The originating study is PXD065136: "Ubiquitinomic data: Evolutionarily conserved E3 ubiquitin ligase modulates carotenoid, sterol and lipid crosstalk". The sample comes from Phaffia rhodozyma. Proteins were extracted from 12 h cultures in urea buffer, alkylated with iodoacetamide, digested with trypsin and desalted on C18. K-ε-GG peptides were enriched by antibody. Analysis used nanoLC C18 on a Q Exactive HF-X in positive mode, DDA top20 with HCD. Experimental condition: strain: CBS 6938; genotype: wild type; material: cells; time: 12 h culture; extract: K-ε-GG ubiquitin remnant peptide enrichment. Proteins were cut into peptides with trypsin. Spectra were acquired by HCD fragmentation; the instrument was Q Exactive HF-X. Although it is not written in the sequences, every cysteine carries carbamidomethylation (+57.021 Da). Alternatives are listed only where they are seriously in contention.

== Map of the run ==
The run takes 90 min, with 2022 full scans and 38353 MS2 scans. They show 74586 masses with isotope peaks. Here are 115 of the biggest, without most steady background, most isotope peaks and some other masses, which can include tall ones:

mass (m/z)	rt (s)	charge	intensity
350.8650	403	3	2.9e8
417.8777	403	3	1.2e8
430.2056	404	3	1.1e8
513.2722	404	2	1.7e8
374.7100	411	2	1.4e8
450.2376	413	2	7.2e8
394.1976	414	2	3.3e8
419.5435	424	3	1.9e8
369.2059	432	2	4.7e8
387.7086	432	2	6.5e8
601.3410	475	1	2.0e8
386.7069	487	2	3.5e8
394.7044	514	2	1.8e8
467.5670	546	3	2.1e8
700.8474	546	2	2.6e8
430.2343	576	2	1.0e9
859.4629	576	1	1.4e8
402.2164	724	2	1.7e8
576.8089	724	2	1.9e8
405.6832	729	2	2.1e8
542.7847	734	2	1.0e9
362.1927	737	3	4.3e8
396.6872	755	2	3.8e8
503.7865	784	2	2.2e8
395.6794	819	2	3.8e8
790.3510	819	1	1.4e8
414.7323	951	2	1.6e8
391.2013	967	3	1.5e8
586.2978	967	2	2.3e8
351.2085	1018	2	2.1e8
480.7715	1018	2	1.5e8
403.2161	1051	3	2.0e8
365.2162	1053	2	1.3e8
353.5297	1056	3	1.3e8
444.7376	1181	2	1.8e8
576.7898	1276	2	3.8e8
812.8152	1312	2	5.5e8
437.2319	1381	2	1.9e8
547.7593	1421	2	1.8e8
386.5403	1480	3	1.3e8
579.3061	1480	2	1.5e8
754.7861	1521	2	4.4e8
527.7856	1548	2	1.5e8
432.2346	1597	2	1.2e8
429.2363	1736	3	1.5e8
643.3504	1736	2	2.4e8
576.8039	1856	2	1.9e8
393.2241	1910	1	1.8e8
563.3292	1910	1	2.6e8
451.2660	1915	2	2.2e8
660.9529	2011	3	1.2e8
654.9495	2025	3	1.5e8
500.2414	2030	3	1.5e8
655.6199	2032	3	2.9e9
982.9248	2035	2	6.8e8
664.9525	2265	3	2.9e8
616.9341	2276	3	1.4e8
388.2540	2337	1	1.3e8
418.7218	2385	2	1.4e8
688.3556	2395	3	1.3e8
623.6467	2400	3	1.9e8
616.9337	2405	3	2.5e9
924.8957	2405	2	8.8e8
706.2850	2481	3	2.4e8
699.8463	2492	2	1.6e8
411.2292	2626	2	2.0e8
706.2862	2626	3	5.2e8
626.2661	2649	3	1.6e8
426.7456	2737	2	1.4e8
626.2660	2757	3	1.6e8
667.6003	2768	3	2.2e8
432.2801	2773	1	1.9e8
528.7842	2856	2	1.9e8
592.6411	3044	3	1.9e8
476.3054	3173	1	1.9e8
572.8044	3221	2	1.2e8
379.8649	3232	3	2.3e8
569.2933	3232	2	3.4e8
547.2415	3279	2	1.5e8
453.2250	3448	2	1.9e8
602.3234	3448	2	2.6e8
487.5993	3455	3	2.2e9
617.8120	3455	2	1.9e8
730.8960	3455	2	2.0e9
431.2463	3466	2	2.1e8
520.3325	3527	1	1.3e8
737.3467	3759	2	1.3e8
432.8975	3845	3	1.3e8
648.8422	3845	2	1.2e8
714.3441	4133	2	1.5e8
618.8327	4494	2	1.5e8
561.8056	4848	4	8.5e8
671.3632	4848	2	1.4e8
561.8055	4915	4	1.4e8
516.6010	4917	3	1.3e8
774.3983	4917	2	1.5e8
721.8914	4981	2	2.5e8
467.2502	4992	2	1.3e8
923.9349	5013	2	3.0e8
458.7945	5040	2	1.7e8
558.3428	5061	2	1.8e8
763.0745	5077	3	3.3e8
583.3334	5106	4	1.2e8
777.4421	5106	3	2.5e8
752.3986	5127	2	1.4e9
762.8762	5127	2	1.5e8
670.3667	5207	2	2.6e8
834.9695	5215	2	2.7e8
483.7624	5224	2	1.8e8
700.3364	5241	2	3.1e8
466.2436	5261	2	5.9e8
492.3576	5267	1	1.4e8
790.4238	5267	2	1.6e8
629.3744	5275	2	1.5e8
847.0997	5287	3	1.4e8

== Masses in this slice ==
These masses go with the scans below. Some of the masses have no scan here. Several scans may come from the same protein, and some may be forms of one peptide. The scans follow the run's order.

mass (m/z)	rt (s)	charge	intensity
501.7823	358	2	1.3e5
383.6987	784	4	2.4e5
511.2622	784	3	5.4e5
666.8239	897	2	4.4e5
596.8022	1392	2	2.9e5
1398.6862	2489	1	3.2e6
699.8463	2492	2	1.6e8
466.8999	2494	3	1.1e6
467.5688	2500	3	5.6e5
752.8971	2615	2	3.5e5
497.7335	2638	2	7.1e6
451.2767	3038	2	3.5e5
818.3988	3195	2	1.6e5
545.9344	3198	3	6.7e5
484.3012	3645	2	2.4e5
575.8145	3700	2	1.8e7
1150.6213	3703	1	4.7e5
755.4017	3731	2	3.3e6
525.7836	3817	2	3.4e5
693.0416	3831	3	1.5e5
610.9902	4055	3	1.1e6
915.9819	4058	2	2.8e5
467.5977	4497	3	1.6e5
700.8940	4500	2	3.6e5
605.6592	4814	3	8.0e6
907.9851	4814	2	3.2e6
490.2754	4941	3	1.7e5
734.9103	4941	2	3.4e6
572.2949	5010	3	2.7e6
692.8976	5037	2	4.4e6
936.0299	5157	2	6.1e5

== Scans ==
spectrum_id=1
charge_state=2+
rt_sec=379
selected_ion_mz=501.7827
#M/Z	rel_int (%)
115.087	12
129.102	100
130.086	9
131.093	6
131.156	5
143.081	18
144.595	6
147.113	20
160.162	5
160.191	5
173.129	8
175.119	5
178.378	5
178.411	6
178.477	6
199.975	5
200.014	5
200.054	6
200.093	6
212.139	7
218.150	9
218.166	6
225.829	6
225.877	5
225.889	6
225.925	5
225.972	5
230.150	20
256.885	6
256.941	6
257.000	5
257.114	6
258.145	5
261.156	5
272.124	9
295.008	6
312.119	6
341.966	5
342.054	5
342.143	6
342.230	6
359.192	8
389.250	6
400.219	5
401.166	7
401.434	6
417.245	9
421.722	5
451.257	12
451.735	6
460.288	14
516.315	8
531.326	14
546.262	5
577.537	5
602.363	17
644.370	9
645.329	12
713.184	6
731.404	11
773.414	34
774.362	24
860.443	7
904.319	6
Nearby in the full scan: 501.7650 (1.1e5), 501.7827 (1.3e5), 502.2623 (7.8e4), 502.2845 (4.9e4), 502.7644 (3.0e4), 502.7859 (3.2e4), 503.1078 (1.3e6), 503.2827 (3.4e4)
Annotated peaks: 147.113 -> y1+ +K, 218.150 -> y2+ +A, 417.245 -> y4+ +QA, 516.315 -> y5+ +V, 644.370 -> y6+ +Q, 773.414 -> y7+ +E, 451.257 -> y8++ +K, 230.150 -> b2+ +TK, 359.192 -> b3+ +E, 129.102 -> y1-H2O+, 130.086 -> y1-NH3+, 400.219 -> y4-NH3+, 212.139 -> b2-H2O+
Interpretation: TKEQVQAAK
ID confidence: very strong, 99%
Next best: none

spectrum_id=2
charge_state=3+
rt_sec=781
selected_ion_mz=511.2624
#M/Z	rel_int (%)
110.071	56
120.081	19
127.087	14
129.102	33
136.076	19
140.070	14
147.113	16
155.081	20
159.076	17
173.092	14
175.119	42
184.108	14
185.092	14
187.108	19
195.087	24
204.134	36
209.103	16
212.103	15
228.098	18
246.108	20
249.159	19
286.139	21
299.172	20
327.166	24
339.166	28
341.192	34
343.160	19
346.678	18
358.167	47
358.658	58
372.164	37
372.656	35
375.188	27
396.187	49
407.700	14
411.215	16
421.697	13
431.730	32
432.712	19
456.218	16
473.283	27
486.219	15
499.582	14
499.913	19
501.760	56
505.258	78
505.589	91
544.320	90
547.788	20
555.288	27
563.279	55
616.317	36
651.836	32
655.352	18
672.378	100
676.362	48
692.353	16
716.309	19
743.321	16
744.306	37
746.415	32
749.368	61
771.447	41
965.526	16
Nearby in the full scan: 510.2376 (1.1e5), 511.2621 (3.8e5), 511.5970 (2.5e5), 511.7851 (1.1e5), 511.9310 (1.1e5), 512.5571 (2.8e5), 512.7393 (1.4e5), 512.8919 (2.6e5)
Annotated peaks: 175.119 -> y1+ +R, 473.283 -> y4+ +NAL, 544.320 -> y5+ +A, 672.378 -> y6+ +Q, 771.447 -> y7+ +V, 965.526 -> y9+ +GH, 547.788 -> y10++ +E, 616.317 -> y11++ +H, 411.215 -> y11+++, 651.836 -> y12++ +A, 655.352 -> y6-NH3+, 212.103 -> b2-H2O+, 743.321 -> b7-H2O+, 744.306 -> b7-NH3+, 372.164 -> b7-H2O++, 372.656 -> b7-NH3++, 421.697 -> b8-H2O++, 486.219 -> b9-NH3++, 505.258 -> precursor-H2O+++, 505.589 -> precursor-NH3+++, 155.081 -> internal TA-H2O, 173.092 -> internal TA, 195.087 -> internal GH, 209.103 -> internal AH, 299.172 -> internal VQA, 110.071 -> imm(H)
Interpretation: QTAHEGHVQANALR
ID confidence: very strong, 99%
Next best: none

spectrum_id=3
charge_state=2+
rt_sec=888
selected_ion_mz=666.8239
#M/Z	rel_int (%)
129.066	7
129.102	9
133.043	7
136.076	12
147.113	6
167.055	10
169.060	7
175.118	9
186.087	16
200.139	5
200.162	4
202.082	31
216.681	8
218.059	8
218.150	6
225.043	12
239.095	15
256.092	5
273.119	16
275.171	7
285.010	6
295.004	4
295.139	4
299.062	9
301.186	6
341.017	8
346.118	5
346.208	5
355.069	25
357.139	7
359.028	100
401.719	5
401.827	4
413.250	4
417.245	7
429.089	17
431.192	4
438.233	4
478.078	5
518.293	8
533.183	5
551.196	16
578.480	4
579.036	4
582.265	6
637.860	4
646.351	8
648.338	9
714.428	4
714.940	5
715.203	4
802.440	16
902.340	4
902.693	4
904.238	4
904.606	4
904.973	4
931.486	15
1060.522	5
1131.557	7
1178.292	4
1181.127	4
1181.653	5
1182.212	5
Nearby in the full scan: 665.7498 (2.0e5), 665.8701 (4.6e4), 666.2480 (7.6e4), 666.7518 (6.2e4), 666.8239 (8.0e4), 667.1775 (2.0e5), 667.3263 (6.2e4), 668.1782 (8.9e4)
Annotated peaks: 147.113 -> y1+ +K, 218.150 -> y2+ +A, 346.208 -> y3+ +Q, 417.245 -> y4+ +A, 518.293 -> y5+ +T, 646.351 -> y6+ +Q, 802.440 -> y8+ +GV, 931.486 -> y9+ +E, 1060.522 -> y10+ +E, 1131.557 -> y11+ +A, 202.082 -> b2+ +SN, 273.119 -> b3+ +A, 129.102 -> y1-H2O+, 200.139 -> y2-H2O+, 256.092 -> b3-NH3+
Interpretation: SNAEEGVQTAQAK
ID confidence: very strong, 99%
Next best: none

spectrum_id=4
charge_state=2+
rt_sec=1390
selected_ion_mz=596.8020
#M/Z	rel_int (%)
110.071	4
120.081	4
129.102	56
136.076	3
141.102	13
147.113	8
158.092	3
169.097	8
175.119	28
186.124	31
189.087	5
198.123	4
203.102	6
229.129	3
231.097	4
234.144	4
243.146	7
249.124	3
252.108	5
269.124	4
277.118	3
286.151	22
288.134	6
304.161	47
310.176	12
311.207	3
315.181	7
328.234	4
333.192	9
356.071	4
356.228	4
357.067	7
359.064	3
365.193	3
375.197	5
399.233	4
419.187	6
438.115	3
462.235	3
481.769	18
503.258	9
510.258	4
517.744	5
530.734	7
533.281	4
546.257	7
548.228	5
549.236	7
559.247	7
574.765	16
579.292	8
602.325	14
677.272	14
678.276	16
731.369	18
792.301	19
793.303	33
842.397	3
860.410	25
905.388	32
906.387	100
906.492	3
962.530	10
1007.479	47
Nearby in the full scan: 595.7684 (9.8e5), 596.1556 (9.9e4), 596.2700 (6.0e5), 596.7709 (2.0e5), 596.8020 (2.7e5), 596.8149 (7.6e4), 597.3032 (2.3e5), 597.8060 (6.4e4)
Annotated peaks: 175.119 -> y1+ +R, 304.161 -> y2+ +E, 375.197 -> y3+ +A, 503.258 -> y4+ +Q, 602.325 -> y5+ +V, 731.369 -> y6+ +E, 860.410 -> y7+ +E, 1007.479 -> y8+ +F, 186.124 -> b2+ +GK, 333.192 -> b3+ +F, 462.235 -> b4+ +E, 158.092 -> y1-NH3+, 286.151 -> y2-H2O+, 842.397 -> y7-H2O+, 169.097 -> b2-NH3+, 315.181 -> b3-H2O+, 120.081 -> imm(F)
Interpretation: GKFEEVQAER
ID confidence: very strong, 99%
Next best: none

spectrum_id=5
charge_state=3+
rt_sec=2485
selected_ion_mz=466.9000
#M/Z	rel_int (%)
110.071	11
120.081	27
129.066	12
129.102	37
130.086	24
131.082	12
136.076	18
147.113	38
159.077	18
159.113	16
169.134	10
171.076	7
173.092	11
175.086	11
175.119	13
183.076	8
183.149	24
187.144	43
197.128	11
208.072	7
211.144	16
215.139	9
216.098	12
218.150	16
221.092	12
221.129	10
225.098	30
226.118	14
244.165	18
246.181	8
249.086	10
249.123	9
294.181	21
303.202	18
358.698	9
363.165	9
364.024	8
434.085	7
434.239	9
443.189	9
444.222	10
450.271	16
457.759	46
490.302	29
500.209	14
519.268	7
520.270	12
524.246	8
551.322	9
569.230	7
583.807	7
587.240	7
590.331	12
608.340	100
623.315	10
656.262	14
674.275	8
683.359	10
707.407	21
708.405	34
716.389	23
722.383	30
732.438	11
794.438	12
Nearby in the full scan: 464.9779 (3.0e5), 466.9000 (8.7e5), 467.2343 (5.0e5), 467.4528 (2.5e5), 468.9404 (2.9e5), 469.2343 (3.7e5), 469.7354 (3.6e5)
Annotated peaks: 147.113 -> y1+ +K, 246.181 -> y2+ +V, 303.202 -> y3+ +G, 450.271 -> y4+ +F, 551.322 -> y5+ +T, 608.340 -> y6+ +G, 707.407 -> y7+ +V, 794.438 -> y8+ +S, 159.077 -> b2+ +TG, 129.102 -> y1-H2O+, 130.086 -> y1-NH3+, 590.331 -> y6-H2O+, 443.189 -> b6-H2O+, 500.209 -> b7-H2O+, 587.240 -> b8-H2O+, 674.275 -> b9-H2O+, 131.082 -> a2+, 216.098 -> internal SGA, 363.165 -> internal GTFG, 120.081 -> imm(F)
Interpretation: TGSSGAGSSVGTFGVK
ID confidence: very strong, 99%
Next best: none

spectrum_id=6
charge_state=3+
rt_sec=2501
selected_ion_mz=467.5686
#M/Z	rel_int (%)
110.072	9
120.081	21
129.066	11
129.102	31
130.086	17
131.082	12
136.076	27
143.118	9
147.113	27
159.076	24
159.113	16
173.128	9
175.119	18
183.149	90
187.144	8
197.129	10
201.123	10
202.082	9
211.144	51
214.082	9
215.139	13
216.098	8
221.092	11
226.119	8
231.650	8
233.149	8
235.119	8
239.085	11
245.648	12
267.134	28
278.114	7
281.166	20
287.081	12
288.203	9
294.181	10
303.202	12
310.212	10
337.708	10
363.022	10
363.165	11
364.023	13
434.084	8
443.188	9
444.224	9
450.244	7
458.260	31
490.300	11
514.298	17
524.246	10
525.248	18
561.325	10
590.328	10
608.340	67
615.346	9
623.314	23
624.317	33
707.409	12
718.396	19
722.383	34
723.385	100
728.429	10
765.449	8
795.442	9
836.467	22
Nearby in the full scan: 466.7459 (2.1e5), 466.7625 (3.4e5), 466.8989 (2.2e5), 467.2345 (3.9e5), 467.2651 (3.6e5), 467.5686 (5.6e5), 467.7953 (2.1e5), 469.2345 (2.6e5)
Annotated peaks: 147.113 -> y1+ +K, 303.202 -> y3+ +GV, 608.340 -> y6+ +GTF, 707.409 -> y7+ +V, 159.076 -> b2+ +TG, 129.102 -> y1-H2O+, 130.086 -> y1-NH3+, 590.328 -> y6-H2O+, 443.188 -> b6-H2O+, 131.082 -> a2+, 120.081 -> imm(F)
Interpretation: TGSSGAGSSVGTFGVK with an M+2 precursor
ID confidence: strong, 90%
Next best: none

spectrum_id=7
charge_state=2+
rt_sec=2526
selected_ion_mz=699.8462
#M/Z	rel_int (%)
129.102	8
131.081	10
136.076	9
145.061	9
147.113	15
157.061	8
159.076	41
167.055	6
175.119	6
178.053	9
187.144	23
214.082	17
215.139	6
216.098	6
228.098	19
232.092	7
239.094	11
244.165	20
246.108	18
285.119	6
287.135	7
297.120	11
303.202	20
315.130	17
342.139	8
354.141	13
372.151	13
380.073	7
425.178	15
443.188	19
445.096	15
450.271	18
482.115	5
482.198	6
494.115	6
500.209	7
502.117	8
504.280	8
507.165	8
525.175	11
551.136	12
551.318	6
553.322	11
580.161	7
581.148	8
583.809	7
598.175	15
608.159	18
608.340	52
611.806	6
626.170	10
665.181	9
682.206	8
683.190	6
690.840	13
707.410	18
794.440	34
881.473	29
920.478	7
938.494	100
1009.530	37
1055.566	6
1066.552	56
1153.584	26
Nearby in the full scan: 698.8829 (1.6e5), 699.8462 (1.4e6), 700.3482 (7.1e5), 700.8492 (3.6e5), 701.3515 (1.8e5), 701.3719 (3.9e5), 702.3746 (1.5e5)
The same neutral mass as scan 5, at another charge. Recurring here: that scan's b2+, y1+, y3+, y4+, y5+, y6+, y7+ and y8+.
Annotated peaks: 147.113 -> y1+ +K, 303.202 -> y3+ +GV, 450.271 -> y4+ +F, 551.318 -> y5+ +T, 608.340 -> y6+ +G, 707.410 -> y7+ +V, 794.440 -> y8+ +S, 881.473 -> y9+ +S, 938.494 -> y10+ +G, 1009.530 -> y11+ +A, 1066.552 -> y12+ +G, 1153.584 -> y13+ +S, 159.076 -> b2+ +TG, 246.108 -> b3+ +S, 129.102 -> y1-H2O+, 920.478 -> y10-H2O+, 611.806 -> y14-H2O++, 228.098 -> b3-H2O+, 315.130 -> b4-H2O+, 372.151 -> b5-H2O+, 443.188 -> b6-H2O+, 500.209 -> b7-H2O+, 131.081 -> a2+, 690.840 -> precursor-H2O++, 145.061 -> internal GS, 214.082 -> internal GSS-H2O, 216.098 -> internal SGA, 232.092 -> internal GSS
Interpretation: TGSSGAGSSVGTFGVK
ID confidence: very strong, 99%
Next best: none

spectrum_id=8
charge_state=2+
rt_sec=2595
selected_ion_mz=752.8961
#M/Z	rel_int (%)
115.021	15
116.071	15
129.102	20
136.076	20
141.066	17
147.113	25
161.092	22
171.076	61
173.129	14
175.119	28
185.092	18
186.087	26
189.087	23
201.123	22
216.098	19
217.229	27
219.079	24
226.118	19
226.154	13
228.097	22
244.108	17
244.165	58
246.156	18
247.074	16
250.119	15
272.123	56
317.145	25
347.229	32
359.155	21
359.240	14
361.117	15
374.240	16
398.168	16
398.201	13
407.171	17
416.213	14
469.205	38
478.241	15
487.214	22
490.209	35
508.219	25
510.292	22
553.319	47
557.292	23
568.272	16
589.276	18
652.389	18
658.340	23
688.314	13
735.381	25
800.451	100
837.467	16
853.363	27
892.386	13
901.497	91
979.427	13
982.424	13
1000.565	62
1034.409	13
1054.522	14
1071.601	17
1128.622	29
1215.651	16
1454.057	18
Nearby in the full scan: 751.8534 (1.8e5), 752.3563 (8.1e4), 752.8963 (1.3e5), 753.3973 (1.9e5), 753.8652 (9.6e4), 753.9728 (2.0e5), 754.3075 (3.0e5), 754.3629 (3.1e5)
Annotated peaks: 147.113 -> y1+ +K, 244.165 -> y2+ +P, 800.451 -> y8+, 901.497 -> y9+ +T, 1000.565 -> y10+ +V, 1071.601 -> y11+ +A, 1128.622 -> y12+ +G, 1215.651 -> y13+ +S, 189.087 -> b2+ +ST, 129.102 -> y1-H2O+, 226.154 -> y2-H2O+, 171.076 -> b2-H2O+, 272.123 -> b3-H2O+, 359.155 -> b4-H2O+, 487.214 -> b6-H2O+, 161.092 -> a2+, 216.098 -> internal SGA, 317.145 -> internal TSGA, 557.292 -> internal PSTSAL
Interpretation: STTSGAVTPSTSALPK
ID confidence: very strong, 99%
Next best: none

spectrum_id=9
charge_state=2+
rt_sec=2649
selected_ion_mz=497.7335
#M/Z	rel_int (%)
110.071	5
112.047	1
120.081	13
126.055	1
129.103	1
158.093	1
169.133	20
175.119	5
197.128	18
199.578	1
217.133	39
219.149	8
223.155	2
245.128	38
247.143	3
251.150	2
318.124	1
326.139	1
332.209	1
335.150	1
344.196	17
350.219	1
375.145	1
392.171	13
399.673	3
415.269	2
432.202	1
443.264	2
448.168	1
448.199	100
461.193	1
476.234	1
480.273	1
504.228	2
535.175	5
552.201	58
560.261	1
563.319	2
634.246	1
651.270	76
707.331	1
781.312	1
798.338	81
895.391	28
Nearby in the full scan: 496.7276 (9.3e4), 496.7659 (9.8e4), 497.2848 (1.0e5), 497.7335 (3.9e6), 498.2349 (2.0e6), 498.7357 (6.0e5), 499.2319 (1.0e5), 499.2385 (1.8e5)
Annotated peaks: 175.119 -> y1+ +R, 335.150 -> y2+ +C, 392.171 -> y3+ +G, 552.201 -> y4+ +C, 651.270 -> y5+ +V, 326.139 -> y5++, 798.338 -> y6+ +F, 399.673 -> y6++, 895.391 -> y7+ +P, 448.199 -> y7++, 197.128 -> b2+ +VP, 344.196 -> b3+ +F, 443.264 -> b4+ +V, 158.093 -> y1-NH3+, 318.124 -> y2-NH3+, 375.145 -> y3-NH3+, 535.175 -> y4-NH3+, 634.246 -> y5-NH3+, 781.312 -> y6-NH3+, 169.133 -> a2+, 415.269 -> a4+, 217.133 -> internal PF-CO, 219.149 -> internal FV-CO, 245.128 -> internal PF, 247.143 -> internal FV, 504.228 -> internal PFVC, 120.081 -> imm(F)
Interpretation: VPFVCGCR
ID confidence: very strong, 99%
Next best: none

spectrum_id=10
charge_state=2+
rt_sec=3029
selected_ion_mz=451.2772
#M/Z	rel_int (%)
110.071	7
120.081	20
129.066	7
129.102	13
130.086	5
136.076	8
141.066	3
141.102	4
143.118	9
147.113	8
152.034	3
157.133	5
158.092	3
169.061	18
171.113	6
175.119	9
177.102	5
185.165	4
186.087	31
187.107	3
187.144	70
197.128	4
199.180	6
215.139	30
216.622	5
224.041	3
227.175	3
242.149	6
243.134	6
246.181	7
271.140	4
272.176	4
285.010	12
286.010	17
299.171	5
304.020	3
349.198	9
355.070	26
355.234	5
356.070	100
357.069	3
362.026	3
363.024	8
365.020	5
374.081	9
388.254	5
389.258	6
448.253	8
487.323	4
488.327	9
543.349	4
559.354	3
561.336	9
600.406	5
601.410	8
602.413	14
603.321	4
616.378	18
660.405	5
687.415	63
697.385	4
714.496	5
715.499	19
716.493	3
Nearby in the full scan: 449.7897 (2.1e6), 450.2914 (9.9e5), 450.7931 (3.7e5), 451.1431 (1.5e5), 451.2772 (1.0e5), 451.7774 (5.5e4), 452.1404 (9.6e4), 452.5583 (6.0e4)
Annotated peaks: 175.119 -> y1+ +R, 559.354 -> y5+, 616.378 -> y6+ +G, 687.415 -> y7+ +A, 215.139 -> b2+ +TL, 158.092 -> y1-NH3+, 197.128 -> b2-H2O+, 187.144 -> a2+, 242.149 -> internal LAG
Interpretation: TLAGSIIAR
ID confidence: moderate, 70%
Next best: TLQALSIR (very weak, 25%)
More than one peptide fits the precursor and some of the fragments.

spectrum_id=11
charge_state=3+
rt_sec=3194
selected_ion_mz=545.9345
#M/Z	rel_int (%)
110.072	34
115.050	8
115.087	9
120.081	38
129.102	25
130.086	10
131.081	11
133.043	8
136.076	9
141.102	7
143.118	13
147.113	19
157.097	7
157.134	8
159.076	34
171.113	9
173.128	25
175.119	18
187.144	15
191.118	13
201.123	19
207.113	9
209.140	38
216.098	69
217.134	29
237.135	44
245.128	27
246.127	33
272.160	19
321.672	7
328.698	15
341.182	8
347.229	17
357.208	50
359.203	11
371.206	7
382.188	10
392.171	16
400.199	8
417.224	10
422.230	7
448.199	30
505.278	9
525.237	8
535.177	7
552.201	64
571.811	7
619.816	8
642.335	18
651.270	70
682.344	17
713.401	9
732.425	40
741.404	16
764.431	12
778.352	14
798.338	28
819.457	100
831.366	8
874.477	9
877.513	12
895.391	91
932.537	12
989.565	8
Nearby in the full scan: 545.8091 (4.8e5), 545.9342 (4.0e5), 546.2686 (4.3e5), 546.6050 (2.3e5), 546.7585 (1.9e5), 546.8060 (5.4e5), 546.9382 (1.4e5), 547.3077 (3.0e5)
Relative to scan 9, this peptide measures about 641.33 Da heavier. Recurring here: scan 9's y1+, y3+, y4+, y5+, y6+, y7+ and y7++.
Annotated peaks: 175.119 -> y1+ +R, 392.171 -> y3+ +GC, 552.201 -> y4+ +C, 651.270 -> y5+ +V, 798.338 -> y6+ +F, 895.391 -> y7+ +P, 448.199 -> y7++, 237.135 -> b2+ +HV, 400.199 -> b3+ +Y, 642.335 -> b4+ +K(+114.04), 321.672 -> b4++, 741.404 -> b5+ +V, 371.206 -> b5++, 535.177 -> y4-NH3+, 382.188 -> b3-H2O+, 209.140 -> a2+, 217.134 -> internal PF-CO, 245.128 -> internal PF, 505.278 -> internal VYK(+114.04), 110.072 -> imm(H), 120.081 -> imm(F), 133.043 -> imm(C(cam)), 136.076 -> imm(Y)
Interpretation: HVYK(+114.04)VPFVCGCR
ID confidence: very strong, 99%
Next best: none
Further peaks fit a co-eluting peptide: TGLSGNTLSLK, 2+, precursor 545.81. Ions: 147.113 -> y1+, 159.076 -> b2+, 272.160 -> b3+, 347.229 -> y3+, 732.425 -> y7+, 819.457 -> y8+, 932.537 -> y9+, 989.565 -> y10+

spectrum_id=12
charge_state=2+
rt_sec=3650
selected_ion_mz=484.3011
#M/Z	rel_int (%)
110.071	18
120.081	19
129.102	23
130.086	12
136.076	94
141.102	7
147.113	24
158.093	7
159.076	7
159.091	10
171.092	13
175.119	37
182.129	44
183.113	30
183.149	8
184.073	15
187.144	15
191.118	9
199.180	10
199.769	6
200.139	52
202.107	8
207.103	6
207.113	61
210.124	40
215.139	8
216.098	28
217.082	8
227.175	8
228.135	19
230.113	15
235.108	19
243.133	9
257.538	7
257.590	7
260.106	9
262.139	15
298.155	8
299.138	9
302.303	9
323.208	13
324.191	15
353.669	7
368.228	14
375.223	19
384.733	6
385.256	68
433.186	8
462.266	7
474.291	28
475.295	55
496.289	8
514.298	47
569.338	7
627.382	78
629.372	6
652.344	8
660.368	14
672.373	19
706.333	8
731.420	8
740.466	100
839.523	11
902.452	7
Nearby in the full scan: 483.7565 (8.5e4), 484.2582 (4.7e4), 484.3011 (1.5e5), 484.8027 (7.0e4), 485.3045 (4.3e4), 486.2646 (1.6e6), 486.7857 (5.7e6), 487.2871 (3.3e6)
Annotated peaks: 175.119 -> y1+ +R, 385.256 -> y3+ +PL, 514.298 -> y4+ +E, 627.382 -> y5+ +L, 740.466 -> y6+ +I, 228.135 -> b2+ +QV, 158.093 -> y1-NH3+, 368.228 -> y3-NH3+, 496.289 -> y4-H2O+, 210.124 -> b2-H2O+, 323.208 -> b3-H2O+, 324.191 -> b3-NH3+, 200.139 -> a2+, 475.295 -> precursor-H2O++, 199.180 -> internal IL-CO, 215.139 -> internal LE-CO, 227.175 -> internal IL, 243.133 -> internal LE
Interpretation: QVILEPLR
ID confidence: very strong, 99%
Next best: none

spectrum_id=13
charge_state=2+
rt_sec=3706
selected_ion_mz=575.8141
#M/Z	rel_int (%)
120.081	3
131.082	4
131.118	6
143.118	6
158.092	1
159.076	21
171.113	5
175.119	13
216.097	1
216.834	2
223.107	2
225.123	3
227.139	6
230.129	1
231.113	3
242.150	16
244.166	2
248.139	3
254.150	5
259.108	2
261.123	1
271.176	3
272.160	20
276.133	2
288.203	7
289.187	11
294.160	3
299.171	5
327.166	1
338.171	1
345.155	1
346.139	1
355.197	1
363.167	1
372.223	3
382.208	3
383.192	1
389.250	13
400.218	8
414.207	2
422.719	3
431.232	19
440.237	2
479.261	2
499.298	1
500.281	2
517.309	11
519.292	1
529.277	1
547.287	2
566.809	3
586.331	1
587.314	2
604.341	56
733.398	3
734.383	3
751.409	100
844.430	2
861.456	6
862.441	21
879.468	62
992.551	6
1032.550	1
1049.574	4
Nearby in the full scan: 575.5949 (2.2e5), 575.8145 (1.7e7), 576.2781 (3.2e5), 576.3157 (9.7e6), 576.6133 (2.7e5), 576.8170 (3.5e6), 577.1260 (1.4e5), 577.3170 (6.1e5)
Annotated peaks: 175.119 -> y1+ +R, 288.203 -> y2+ +L, 389.250 -> y3+ +T, 517.309 -> y4+ +Q, 604.341 -> y5+ +S, 751.409 -> y6+ +F, 879.468 -> y7+ +Q, 440.237 -> y7++, 992.551 -> y8+ +L, 1049.574 -> y9+ +G, 159.076 -> b2+ +TG, 272.160 -> b3+ +L, 400.218 -> b4+ +Q, 547.287 -> b5+ +F, 158.092 -> y1-NH3+, 271.176 -> y2-NH3+, 372.223 -> y3-NH3+, 499.298 -> y4-H2O+, 500.281 -> y4-NH3+, 586.331 -> y5-H2O+, 587.314 -> y5-NH3+, 294.160 -> y5-NH3++, 733.398 -> y6-H2O+, 734.383 -> y6-NH3+, 861.456 -> y7-H2O+, 862.441 -> y7-NH3+, 431.232 -> y7-H2O++, 1032.550 -> y9-NH3+, 254.150 -> b3-H2O+, 382.208 -> b4-H2O+, 383.192 -> b4-NH3+, 529.277 -> b5-H2O+, 131.082 -> a2+, 244.166 -> a3+, 519.292 -> a5+, 566.809 -> precursor-H2O++, 143.118 -> internal GL-CO, 171.113 -> internal GL, 216.097 -> internal SQ, 242.150 -> internal LQ, 248.139 -> internal QF-CO, 276.133 -> internal QF, 299.171 -> internal GLQ, 345.155 -> internal QFS-H2O, 363.167 -> internal QFS, 120.081 -> imm(F)
Interpretation: TGLQFSQTLR
ID confidence: very strong, 99%
Next best: none

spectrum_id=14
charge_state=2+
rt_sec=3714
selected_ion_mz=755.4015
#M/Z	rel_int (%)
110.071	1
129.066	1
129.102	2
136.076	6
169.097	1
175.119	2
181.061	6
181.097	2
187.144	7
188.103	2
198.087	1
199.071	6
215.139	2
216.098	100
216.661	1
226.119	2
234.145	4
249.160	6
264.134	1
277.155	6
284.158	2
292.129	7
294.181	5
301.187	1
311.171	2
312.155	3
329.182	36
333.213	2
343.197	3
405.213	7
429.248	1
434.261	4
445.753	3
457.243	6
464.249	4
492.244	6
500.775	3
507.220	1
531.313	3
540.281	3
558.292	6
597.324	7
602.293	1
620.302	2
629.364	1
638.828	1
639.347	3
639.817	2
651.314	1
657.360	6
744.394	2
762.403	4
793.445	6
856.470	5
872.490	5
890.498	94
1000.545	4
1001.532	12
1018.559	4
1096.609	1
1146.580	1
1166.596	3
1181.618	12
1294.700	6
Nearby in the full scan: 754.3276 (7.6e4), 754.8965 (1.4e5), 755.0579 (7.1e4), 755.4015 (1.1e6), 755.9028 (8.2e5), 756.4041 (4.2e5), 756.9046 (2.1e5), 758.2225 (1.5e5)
Annotated peaks: 234.145 -> y2+ +SK, 333.213 -> y3+ +V, 434.261 -> y4+ +T, 597.324 -> y5+ +Y, 793.445 -> y7+ +PV, 890.498 -> y8+ +P, 445.753 -> y8++, 1018.559 -> y9+ +Q, 1181.618 -> y10+ +Y, 1294.700 -> y11+ +I, 216.098 -> b2+ +SQ, 329.182 -> b3+ +I, 492.244 -> b4+ +Y, 620.302 -> b5+ +Q, 129.102 -> y1-H2O+, 872.490 -> y8-H2O+, 1000.545 -> y9-H2O+, 1001.532 -> y9-NH3+, 500.775 -> y9-H2O++, 639.347 -> y11-NH3++, 198.087 -> b2-H2O+, 199.071 -> b2-NH3+, 311.171 -> b3-H2O+, 312.155 -> b3-NH3+, 602.293 -> b5-H2O+, 188.103 -> a2+, 301.187 -> a3+, 464.249 -> a4+, 226.119 -> internal QP, 249.160 -> internal IY-CO, 264.134 -> internal YQ-CO, 277.155 -> internal IY, 292.129 -> internal YQ, 294.181 -> internal PPV, 405.213 -> internal QIY, 457.243 -> internal PPVY, 558.292 -> internal PPVYT, 657.360 -> internal PPVYTV, 136.076 -> imm(Y)
Interpretation: SQIYQPPVYTVSK
ID confidence: very strong, 99%
Next best: none

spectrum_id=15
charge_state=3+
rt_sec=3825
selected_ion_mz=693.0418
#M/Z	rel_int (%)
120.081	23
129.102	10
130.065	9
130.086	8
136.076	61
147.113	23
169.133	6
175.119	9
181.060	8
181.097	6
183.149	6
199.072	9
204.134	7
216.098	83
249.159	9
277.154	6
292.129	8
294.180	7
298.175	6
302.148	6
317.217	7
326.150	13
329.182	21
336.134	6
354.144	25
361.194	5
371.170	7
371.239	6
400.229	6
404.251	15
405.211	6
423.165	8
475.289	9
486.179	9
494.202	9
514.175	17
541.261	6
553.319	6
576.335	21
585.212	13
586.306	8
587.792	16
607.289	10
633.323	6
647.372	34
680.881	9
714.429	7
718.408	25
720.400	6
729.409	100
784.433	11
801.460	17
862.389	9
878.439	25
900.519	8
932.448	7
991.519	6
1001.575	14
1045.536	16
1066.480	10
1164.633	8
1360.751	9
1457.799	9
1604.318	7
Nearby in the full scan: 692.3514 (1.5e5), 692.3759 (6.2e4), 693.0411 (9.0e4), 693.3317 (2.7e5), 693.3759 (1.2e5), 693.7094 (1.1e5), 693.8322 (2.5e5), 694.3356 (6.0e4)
Compared with scan 14, the neutral mass is about 567.32 Da heavier. Recurring here: scan 14's b2+ and b3+. Shifted by that mass: that scan's y2+ to 801.460 (y6+ here), y3+ to 900.519 (y7+ here), y4+ to 1001.575 (y8+ here), y5+ to 1164.633 (y9+ here), y7+ to 1360.751 (y11+ here).
Annotated peaks: 175.119 -> y1+ +R, 371.239 -> y3+ +PV, 714.429 -> y5+ +K(+114.04)T, 801.460 -> y6+ +S, 900.519 -> y7+ +V, 1001.575 -> y8+ +T, 1164.633 -> y9+ +Y, 1360.751 -> y11+ +PV, 680.881 -> y11++, 1457.799 -> y12+ +P, 729.409 -> y12++, 216.098 -> b2+ +SQ, 329.182 -> b3+ +I, 784.433 -> y6-NH3+, 720.400 -> y12-H2O++, 199.072 -> b2-NH3+, 249.159 -> internal IY-CO, 277.154 -> internal IY, 292.129 -> internal YQ, 294.180 -> internal PPV, 298.175 -> internal TPV, 405.211 -> internal QIY, 136.076 -> imm(Y)
Interpretation: SQIYQPPVYTVSK(+114.04)TPVR
ID confidence: very strong, 99%
Next best: none

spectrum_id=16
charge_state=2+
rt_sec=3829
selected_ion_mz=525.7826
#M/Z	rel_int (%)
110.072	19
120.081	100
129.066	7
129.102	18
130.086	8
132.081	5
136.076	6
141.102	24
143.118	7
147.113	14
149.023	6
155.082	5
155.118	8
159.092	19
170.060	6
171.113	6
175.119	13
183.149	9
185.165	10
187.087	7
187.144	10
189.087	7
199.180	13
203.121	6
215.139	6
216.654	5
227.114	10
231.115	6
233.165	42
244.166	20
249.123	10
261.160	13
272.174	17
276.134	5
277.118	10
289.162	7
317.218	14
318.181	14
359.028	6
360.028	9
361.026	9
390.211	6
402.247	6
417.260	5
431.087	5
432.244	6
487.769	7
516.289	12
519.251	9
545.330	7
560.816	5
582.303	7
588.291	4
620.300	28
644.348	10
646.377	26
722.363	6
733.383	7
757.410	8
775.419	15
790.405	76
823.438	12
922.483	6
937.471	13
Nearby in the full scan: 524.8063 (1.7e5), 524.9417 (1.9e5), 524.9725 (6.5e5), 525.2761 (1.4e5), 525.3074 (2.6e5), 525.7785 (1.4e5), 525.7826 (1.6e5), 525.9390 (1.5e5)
Annotated peaks: 175.119 -> y1+ +R, 390.211 -> y3+ +QS, 519.251 -> y4+ +E, 620.300 -> y5+ +T, 733.383 -> y6+ +L, 790.405 -> y7+ +G, 937.471 -> y8+ +F, 261.160 -> b2+ +LF, 318.181 -> b3+ +G, 233.165 -> a2+, 120.081 -> imm(F)
Interpretation: LFGLTEQSR
ID confidence: very strong, 98%
Next best: none

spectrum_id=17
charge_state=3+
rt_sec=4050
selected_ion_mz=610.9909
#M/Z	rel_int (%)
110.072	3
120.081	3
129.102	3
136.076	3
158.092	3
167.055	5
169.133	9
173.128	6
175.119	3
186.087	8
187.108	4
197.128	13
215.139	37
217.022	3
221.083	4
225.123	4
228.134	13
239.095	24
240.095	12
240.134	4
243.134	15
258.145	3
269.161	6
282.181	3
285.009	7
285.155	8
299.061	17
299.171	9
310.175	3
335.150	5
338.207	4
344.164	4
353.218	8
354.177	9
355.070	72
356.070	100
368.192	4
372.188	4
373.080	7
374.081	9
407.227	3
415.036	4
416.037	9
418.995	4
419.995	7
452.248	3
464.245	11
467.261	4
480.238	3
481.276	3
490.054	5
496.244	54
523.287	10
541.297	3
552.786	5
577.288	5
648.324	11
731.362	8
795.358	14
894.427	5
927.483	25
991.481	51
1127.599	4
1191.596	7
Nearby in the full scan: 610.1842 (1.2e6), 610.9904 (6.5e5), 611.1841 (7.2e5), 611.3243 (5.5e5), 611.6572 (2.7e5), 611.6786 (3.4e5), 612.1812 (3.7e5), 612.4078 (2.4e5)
Annotated peaks: 175.119 -> y1+ +R, 335.150 -> y2+ +C, 577.288 -> y3+ +K(+114.04), 648.324 -> y4+ +A, 795.358 -> y5+ +M(+15.99), 894.427 -> y6+ +V, 991.481 -> y7+ +P, 496.244 -> y7++, 552.786 -> y8++ +I, 1191.596 -> y9+ +S, 243.134 -> b2+ +EI, 541.297 -> b5+ +INA, 158.092 -> y1-NH3+, 731.362 -> y5-CH4SO+, 927.483 -> y7-CH4SO+, 464.245 -> y7-CH4SO++, 1127.599 -> y9-CH4SO+, 225.123 -> b2-H2O+, 338.207 -> b3-H2O+, 452.248 -> b4-H2O+, 523.287 -> b5-H2O+, 215.139 -> a2+, 240.134 -> internal AVS-H2O, 258.145 -> internal AVS, 285.155 -> internal NAV, 299.171 -> internal INA, 344.164 -> internal PVM(+15.99), 372.188 -> internal NAVS
Interpretation: EIINAVSIPVM(+15.99)AK(+114.04)CR
ID confidence: very strong, 99%
Next best: none

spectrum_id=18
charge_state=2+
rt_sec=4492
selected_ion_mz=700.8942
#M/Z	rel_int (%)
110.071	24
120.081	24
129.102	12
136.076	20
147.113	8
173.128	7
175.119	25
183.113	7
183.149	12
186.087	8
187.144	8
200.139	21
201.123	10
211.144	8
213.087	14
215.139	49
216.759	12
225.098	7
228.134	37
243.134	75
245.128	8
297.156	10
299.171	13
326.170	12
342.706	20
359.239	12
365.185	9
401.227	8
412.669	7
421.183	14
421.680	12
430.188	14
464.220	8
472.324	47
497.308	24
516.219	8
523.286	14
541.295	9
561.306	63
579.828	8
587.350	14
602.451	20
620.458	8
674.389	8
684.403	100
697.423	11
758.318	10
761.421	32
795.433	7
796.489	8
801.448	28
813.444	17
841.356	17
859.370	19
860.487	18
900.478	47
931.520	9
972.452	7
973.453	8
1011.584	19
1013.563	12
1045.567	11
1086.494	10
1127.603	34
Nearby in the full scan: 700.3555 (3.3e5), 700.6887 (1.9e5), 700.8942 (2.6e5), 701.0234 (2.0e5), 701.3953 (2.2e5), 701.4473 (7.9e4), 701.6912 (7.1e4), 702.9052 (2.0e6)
Relative to scan 17, the neutral mass is about 430.18 Da lighter. Shared peaks include scan 17's b2+ and b5+. Shifted by that mass: scan 17's y3+ to 147.113 (y1+ here), y5+ to 365.185 (y3+ here), y7+ to 561.306 (y5+ here), y9+ to 761.421 (y7+ here).
Annotated peaks: 147.113 -> y1+ +K, 365.185 -> y3+ +M(+15.99)A, 561.306 -> y5+ +PV, 674.389 -> y6+ +I, 761.421 -> y7+ +S, 860.487 -> y8+ +V, 931.520 -> y9+ +A, 1045.567 -> y10+ +N, 523.286 -> y10++, 579.828 -> y11++ +I, 243.134 -> b2+ +EI, 541.295 -> b5+ +INA, 129.102 -> y1-H2O+, 200.139 -> y2-H2O+, 201.123 -> y2-NH3+, 497.308 -> y5-CH4SO+, 697.423 -> y7-CH4SO+, 796.489 -> y8-CH4SO+, 215.139 -> a2+, 299.171 -> internal INA
Interpretation: EIINAVSIPVM(+15.99)AK
ID confidence: very strong, 98%
Next best: none
Further peaks fit a co-eluting peptide: YSHQQNTINLSEPDILAR, 3+, precursor 700.36. Ions: 175.119 -> y1+, 359.239 -> y3+, 472.324 -> y4+, 516.219 -> b4+, 587.350 -> y5+, 684.403 -> y6+, 758.318 -> b6+, 813.444 -> y7+, 859.370 -> b7+, 900.478 -> y8+, 972.452 -> b8+, 1013.563 -> y9+, 1086.494 -> b9+, 1127.603 -> y10+

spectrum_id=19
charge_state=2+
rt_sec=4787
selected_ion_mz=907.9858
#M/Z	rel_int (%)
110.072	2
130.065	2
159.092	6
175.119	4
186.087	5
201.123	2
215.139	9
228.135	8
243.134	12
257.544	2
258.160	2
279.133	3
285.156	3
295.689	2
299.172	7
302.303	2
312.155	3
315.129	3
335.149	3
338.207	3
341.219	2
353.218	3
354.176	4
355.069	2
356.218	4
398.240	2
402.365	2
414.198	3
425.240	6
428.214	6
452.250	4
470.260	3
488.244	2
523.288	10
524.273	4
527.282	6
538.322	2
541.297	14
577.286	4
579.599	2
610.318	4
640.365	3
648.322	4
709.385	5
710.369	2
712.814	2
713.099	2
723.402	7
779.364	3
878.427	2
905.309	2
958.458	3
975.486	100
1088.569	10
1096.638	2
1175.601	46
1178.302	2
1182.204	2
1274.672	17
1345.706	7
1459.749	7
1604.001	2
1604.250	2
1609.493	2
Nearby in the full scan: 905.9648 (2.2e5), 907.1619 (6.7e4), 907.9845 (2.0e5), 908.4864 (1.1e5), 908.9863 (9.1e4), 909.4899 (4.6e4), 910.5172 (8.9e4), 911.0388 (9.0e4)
Against scan 17, the neutral mass is about 15.99 Da lighter. Shared peaks include scan 17's b2+, b5+, y1+, y2+, y3+ and y4+. Shifted by that mass, divided by the ion's charge: scan 17's y5+ to 779.364, y6+ to 878.427, y7+ to 975.486, y7++ to 488.244, y9+ to 1175.601.
Annotated peaks: 175.119 -> y1+ +R, 335.149 -> y2+ +C, 577.286 -> y3+ +K(+114.04), 648.322 -> y4+ +A, 779.364 -> y5+ +M, 878.427 -> y6+ +V, 975.486 -> y7+ +P, 488.244 -> y7++, 1088.569 -> y8+ +I, 1175.601 -> y9+ +S, 1274.672 -> y10+ +V, 1345.706 -> y11+ +A, 1459.749 -> y12+ +N, 243.134 -> b2+ +EI, 356.218 -> b3+ +I, 470.260 -> b4+ +N, 541.297 -> b5+ +A, 640.365 -> b6+ +V, 958.458 -> y7-NH3+, 338.207 -> b3-H2O+, 452.250 -> b4-H2O+, 523.288 -> b5-H2O+, 524.273 -> b5-NH3+, 709.385 -> b7-H2O+, 710.369 -> b7-NH3+, 215.139 -> a2+, 186.087 -> internal NA, 201.123 -> internal SI, 228.135 -> internal IN, 285.156 -> internal NAV, 299.172 -> internal INA, 341.219 -> internal IIN, 398.240 -> internal INAV
Interpretation: EIINAVSIPVMAK(+114.04)CR
ID confidence: very strong, 99%
Next best: none

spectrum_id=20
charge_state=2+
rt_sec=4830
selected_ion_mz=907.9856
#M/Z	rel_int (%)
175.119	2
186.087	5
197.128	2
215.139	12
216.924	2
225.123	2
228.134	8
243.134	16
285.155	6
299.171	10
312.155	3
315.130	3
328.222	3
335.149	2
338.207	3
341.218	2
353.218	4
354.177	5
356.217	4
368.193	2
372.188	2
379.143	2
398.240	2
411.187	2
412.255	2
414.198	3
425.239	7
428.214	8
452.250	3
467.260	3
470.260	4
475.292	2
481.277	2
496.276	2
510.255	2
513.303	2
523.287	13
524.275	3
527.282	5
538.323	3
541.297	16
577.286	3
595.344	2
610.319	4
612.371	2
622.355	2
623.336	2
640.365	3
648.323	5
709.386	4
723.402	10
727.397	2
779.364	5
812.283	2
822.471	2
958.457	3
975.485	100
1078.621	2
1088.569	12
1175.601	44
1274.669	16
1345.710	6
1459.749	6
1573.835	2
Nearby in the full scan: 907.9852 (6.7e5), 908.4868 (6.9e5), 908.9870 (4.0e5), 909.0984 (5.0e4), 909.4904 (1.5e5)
The same precursor as scan 19. Recurring here: scan 19's y4+, y5+, y7+, y8+, y9+, y10+, y11+ and y12+.
Annotated peaks: 175.119 -> y1+ +R, 335.149 -> y2+ +C, 577.286 -> y3+ +K(+114.04), 648.323 -> y4+ +A, 779.364 -> y5+ +M, 975.485 -> y7+ +PV, 1088.569 -> y8+ +I, 1175.601 -> y9+ +S, 1274.669 -> y10+ +V, 1345.710 -> y11+ +A, 1459.749 -> y12+ +N, 243.134 -> b2+ +EI, 356.217 -> b3+ +I, 470.260 -> b4+ +N, 541.297 -> b5+ +A, 640.365 -> b6+ +V, 727.397 -> b7+ +S, 958.457 -> y7-NH3+, 225.123 -> b2-H2O+, 338.207 -> b3-H2O+, 452.250 -> b4-H2O+, 523.287 -> b5-H2O+, 524.275 -> b5-NH3+, 622.355 -> b6-H2O+, 623.336 -> b6-NH3+, 709.386 -> b7-H2O+, 822.471 -> b8-H2O+, 215.139 -> a2+, 328.222 -> a3+, 513.303 -> a5+, 612.371 -> a6+, 186.087 -> internal NA, 197.128 -> internal PV, 228.134 -> internal IN, 285.155 -> internal NAV, 299.171 -> internal INA, 341.218 -> internal IIN, 372.188 -> internal NAVS, 398.240 -> internal INAV, 412.255 -> internal IINA
Interpretation: EIINAVSIPVMAK(+114.04)CR
ID confidence: very strong, 99%
Next best: none

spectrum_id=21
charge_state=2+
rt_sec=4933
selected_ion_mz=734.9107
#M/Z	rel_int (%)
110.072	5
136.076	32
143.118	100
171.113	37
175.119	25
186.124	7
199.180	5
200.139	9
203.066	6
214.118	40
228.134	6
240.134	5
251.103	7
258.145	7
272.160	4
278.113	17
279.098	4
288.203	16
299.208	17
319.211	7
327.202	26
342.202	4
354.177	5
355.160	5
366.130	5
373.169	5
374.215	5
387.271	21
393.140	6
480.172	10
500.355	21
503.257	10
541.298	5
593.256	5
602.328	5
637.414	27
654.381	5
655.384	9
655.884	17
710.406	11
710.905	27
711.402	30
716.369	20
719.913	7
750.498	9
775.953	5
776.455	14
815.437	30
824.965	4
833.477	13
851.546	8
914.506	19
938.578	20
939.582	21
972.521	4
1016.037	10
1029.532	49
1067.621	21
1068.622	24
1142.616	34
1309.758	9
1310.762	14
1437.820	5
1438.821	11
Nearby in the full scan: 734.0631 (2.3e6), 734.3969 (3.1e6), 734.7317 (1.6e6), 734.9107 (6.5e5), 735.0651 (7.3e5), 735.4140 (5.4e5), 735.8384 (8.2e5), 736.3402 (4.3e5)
Annotated peaks: 175.119 -> y1+ +R, 374.215 -> y3+ +QA, 503.257 -> y4+ +E, 602.328 -> y5+ +V, 716.369 -> y6+ +N, 815.437 -> y7+ +V, 914.506 -> y8+ +V, 1029.532 -> y9+ +D, 1142.616 -> y10+ +I, 214.118 -> b3+ +GGV, 327.202 -> b4+ +I, 654.381 -> b7+ +IDV, 186.124 -> a3+, 299.208 -> a4+, 342.202 -> internal IID
Interpretation: GGVIIDVVNVEQAR
ID confidence: very strong, 99%
Next best: none

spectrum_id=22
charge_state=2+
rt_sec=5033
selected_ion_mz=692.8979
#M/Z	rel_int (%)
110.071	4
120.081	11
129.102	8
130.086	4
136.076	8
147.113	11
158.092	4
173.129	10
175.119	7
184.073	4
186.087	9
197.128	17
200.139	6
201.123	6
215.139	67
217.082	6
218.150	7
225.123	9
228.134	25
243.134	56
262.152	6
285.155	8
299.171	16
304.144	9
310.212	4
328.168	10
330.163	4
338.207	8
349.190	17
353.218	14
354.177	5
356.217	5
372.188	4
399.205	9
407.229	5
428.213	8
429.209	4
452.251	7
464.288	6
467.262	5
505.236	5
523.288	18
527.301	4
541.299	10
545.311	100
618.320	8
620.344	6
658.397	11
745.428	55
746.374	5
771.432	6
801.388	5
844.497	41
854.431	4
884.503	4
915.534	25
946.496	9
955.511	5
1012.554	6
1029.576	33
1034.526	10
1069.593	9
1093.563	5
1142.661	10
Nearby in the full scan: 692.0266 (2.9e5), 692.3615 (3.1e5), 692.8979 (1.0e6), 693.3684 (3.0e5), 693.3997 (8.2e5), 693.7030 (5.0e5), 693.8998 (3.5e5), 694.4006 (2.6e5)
Relative to scan 18, the neutral mass is about 15.99 Da lighter. The peaks in common include scan 18's b2+, b5+ and y1+. Moved by the same mass: that scan's y3+ to 349.190, y5+ to 545.311, y6+ to 658.397, y7+ to 745.428, y8+ to 844.497.
Annotated peaks: 147.113 -> y1+ +K, 218.150 -> y2+ +A, 349.190 -> y3+ +M, 545.311 -> y5+ +PV, 658.397 -> y6+ +I, 745.428 -> y7+ +S, 844.497 -> y8+ +V, 915.534 -> y9+ +A, 1029.576 -> y10+ +N, 1142.661 -> y11+ +I, 243.134 -> b2+ +EI, 356.217 -> b3+ +I, 541.299 -> b5+ +NA, 129.102 -> y1-H2O+, 130.086 -> y1-NH3+, 200.139 -> y2-H2O+, 201.123 -> y2-NH3+, 1012.554 -> y10-NH3+, 225.123 -> b2-H2O+, 338.207 -> b3-H2O+, 452.251 -> b4-H2O+, 523.288 -> b5-H2O+, 215.139 -> a2+, 158.092 -> internal NA-CO, 186.087 -> internal NA, 197.128 -> internal PV, 228.134 -> internal IN, 285.155 -> internal NAV, 299.171 -> internal INA, 310.212 -> internal IPV, 328.168 -> internal PVM, 372.188 -> internal NAVS, 399.205 -> internal PVMA
Interpretation: EIINAVSIPVMAK
ID confidence: very strong, 99%
Next best: none

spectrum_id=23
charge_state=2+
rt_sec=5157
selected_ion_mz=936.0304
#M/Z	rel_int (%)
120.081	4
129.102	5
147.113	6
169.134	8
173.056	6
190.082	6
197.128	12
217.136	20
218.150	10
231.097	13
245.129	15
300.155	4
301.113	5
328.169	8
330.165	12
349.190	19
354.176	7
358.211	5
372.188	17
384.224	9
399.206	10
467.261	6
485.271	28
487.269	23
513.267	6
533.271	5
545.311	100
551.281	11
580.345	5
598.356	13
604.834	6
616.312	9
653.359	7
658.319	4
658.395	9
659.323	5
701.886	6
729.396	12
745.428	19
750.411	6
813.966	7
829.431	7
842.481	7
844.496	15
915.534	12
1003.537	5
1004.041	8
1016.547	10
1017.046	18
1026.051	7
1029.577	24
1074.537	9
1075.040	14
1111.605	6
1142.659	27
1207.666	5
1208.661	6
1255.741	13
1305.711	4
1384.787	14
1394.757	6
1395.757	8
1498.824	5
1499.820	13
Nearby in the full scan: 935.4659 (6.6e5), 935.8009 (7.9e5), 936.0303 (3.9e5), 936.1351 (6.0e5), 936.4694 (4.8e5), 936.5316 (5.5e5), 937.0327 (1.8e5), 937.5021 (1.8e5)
Against scan 22, the neutral mass is about 486.26 Da heavier. The peaks in common include scan 22's y3+, y5+, y6+, y7+, y8+, y9+, y10+ and y11+. Shifted by that mass: that scan's b2+ to 729.396 (b5+ here), b3+ to 842.481 (b6+ here).
Annotated peaks: 147.113 -> y1+ +K, 218.150 -> y2+ +A, 349.190 -> y3+ +M, 545.311 -> y5+ +PV, 658.395 -> y6+ +I, 745.428 -> y7+ +S, 844.496 -> y8+ +V, 915.534 -> y9+ +A, 1029.577 -> y10+ +N, 1142.659 -> y11+ +I, 1255.741 -> y12+ +I, 1384.787 -> y13+ +E, 813.966 -> y14++ +K(+114.04), 245.129 -> b2+ +MI, 487.269 -> b3+ +K(+114.04), 616.312 -> b4+ +E, 729.396 -> b5+ +I, 842.481 -> b6+ +I, 129.102 -> y1-H2O+, 217.136 -> a2+, 169.134 -> internal PV-CO, 197.128 -> internal PV, 328.169 -> internal PVM, 354.176 -> internal K(+114.04)E-H2O, 372.188 -> internal K(+114.04)E, 399.206 -> internal PVMA, 467.261 -> internal IK(+114.04)E-H2O, 485.271 -> internal IK(+114.04)E, 598.356 -> internal IK(+114.04)EI
Interpretation: MIK(+114.04)EIINAVSIPVMAK
ID confidence: very strong, 99%
Next best: none

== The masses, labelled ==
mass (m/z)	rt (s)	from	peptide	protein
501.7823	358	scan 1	TKEQVQAAK	MICOS complex subunit (A0A0F7SKQ0)
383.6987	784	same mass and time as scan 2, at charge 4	QTAHEGHVQANALR	MICOS complex subunit (A0A0F7SKQ0)
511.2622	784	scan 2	QTAHEGHVQANALR	MICOS complex subunit (A0A0F7SKQ0)
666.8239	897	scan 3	SNAEEGVQTAQAK	MICOS complex subunit (A0A0F7SKQ0)
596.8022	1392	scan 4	GKFEEVQAER	MICOS complex subunit (A0A0F7SKQ0)
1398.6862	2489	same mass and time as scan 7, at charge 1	TGSSGAGSSVGTFGVK	pyridoxal 5'-phosphate synthase (glutamine hydrolyzing) (A0A0F7SIU1)
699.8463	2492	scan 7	TGSSGAGSSVGTFGVK	pyridoxal 5'-phosphate synthase (glutamine hydrolyzing) (A0A0F7SIU1)
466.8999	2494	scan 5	TGSSGAGSSVGTFGVK	pyridoxal 5'-phosphate synthase (glutamine hydrolyzing) (A0A0F7SIU1)
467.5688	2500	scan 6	TGSSGAGSSVGTFGVK with an M+2 precursor	pyridoxal 5'-phosphate synthase (glutamine hydrolyzing) (A0A0F7SIU1)
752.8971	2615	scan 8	STTSGAVTPSTSALPK	pyridoxal 5'-phosphate synthase (glutamine hydrolyzing) (A0A0F7SIU1)
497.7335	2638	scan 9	VPFVCGCR	pyridoxal 5'-phosphate synthase (glutamine hydrolyzing) (A0A0F7SIU1)
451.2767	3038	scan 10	TLAGSIIAR (uncertain)	MICOS complex subunit (A0A0F7SKQ0), if the peptide is right
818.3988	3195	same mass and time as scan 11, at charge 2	HVYK(+114.04)VPFVCGCR	pyridoxal 5'-phosphate synthase (glutamine hydrolyzing) (A0A0F7SIU1)
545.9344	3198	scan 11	HVYK(+114.04)VPFVCGCR	pyridoxal 5'-phosphate synthase (glutamine hydrolyzing) (A0A0F7SIU1)
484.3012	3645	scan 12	QVILEPLR	MICOS complex subunit (A0A0F7SKQ0)
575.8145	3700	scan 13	TGLQFSQTLR	MICOS complex subunit (A0A0F7SKQ0)
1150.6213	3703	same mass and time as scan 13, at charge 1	TGLQFSQTLR	MICOS complex subunit (A0A0F7SKQ0)
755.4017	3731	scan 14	SQIYQPPVYTVSK	MICOS complex subunit (A0A0F7SKQ0)
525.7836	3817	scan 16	LFGLTEQSR	MICOS complex subunit (A0A0F7SKQ0)
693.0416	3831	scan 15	SQIYQPPVYTVSK(+114.04)TPVR	MICOS complex subunit (A0A0F7SKQ0)
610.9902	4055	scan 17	EIINAVSIPVM(+15.99)AK(+114.04)CR	pyridoxal 5'-phosphate synthase (glutamine hydrolyzing) (A0A0F7SIU1)
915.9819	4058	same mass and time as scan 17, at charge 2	EIINAVSIPVM(+15.99)AK(+114.04)CR	pyridoxal 5'-phosphate synthase (glutamine hydrolyzing) (A0A0F7SIU1)
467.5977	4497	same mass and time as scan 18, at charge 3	EIINAVSIPVM(+15.99)AK	pyridoxal 5'-phosphate synthase (glutamine hydrolyzing) (A0A0F7SIU1)
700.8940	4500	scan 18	EIINAVSIPVM(+15.99)AK	pyridoxal 5'-phosphate synthase (glutamine hydrolyzing) (A0A0F7SIU1)
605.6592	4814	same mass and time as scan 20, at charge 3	EIINAVSIPVMAK(+114.04)CR	pyridoxal 5'-phosphate synthase (glutamine hydrolyzing) (A0A0F7SIU1)
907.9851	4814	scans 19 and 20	EIINAVSIPVMAK(+114.04)CR	pyridoxal 5'-phosphate synthase (glutamine hydrolyzing) (A0A0F7SIU1)
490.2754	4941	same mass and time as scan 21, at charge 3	GGVIIDVVNVEQAR	pyridoxal 5'-phosphate synthase (glutamine hydrolyzing) (A0A0F7SIU1)
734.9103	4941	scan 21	GGVIIDVVNVEQAR	pyridoxal 5'-phosphate synthase (glutamine hydrolyzing) (A0A0F7SIU1)
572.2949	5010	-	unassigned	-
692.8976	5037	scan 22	EIINAVSIPVMAK	pyridoxal 5'-phosphate synthase (glutamine hydrolyzing) (A0A0F7SIU1)
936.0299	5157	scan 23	MIK(+114.04)EIINAVSIPVMAK	pyridoxal 5'-phosphate synthase (glutamine hydrolyzing) (A0A0F7SIU1)

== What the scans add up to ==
- Scans 1, 2, 3, 4, 12, 13, 14, 15 and 16: 9 peptides of MICOS complex subunit (A0A0F7SKQ0, Phaffia rhodozyma). These scans cover residues 188-196, 221-230, 245-261, 355-368, 380-392, 429-447 and 454-461 of its 478 residues. Scan 10 may belong here too.
- Scans 5, 6, 7, 8, 9, 11, 17, 18, 19, 20, 21, 22 and 23: 8 peptides of pyridoxal 5'-phosphate synthase (glutamine hydrolyzing) (A0A0F7SIU1, Phaffia rhodozyma). These scans cover residues 11-42, 50-63, 97-114 and 150-161 of its 325 residues.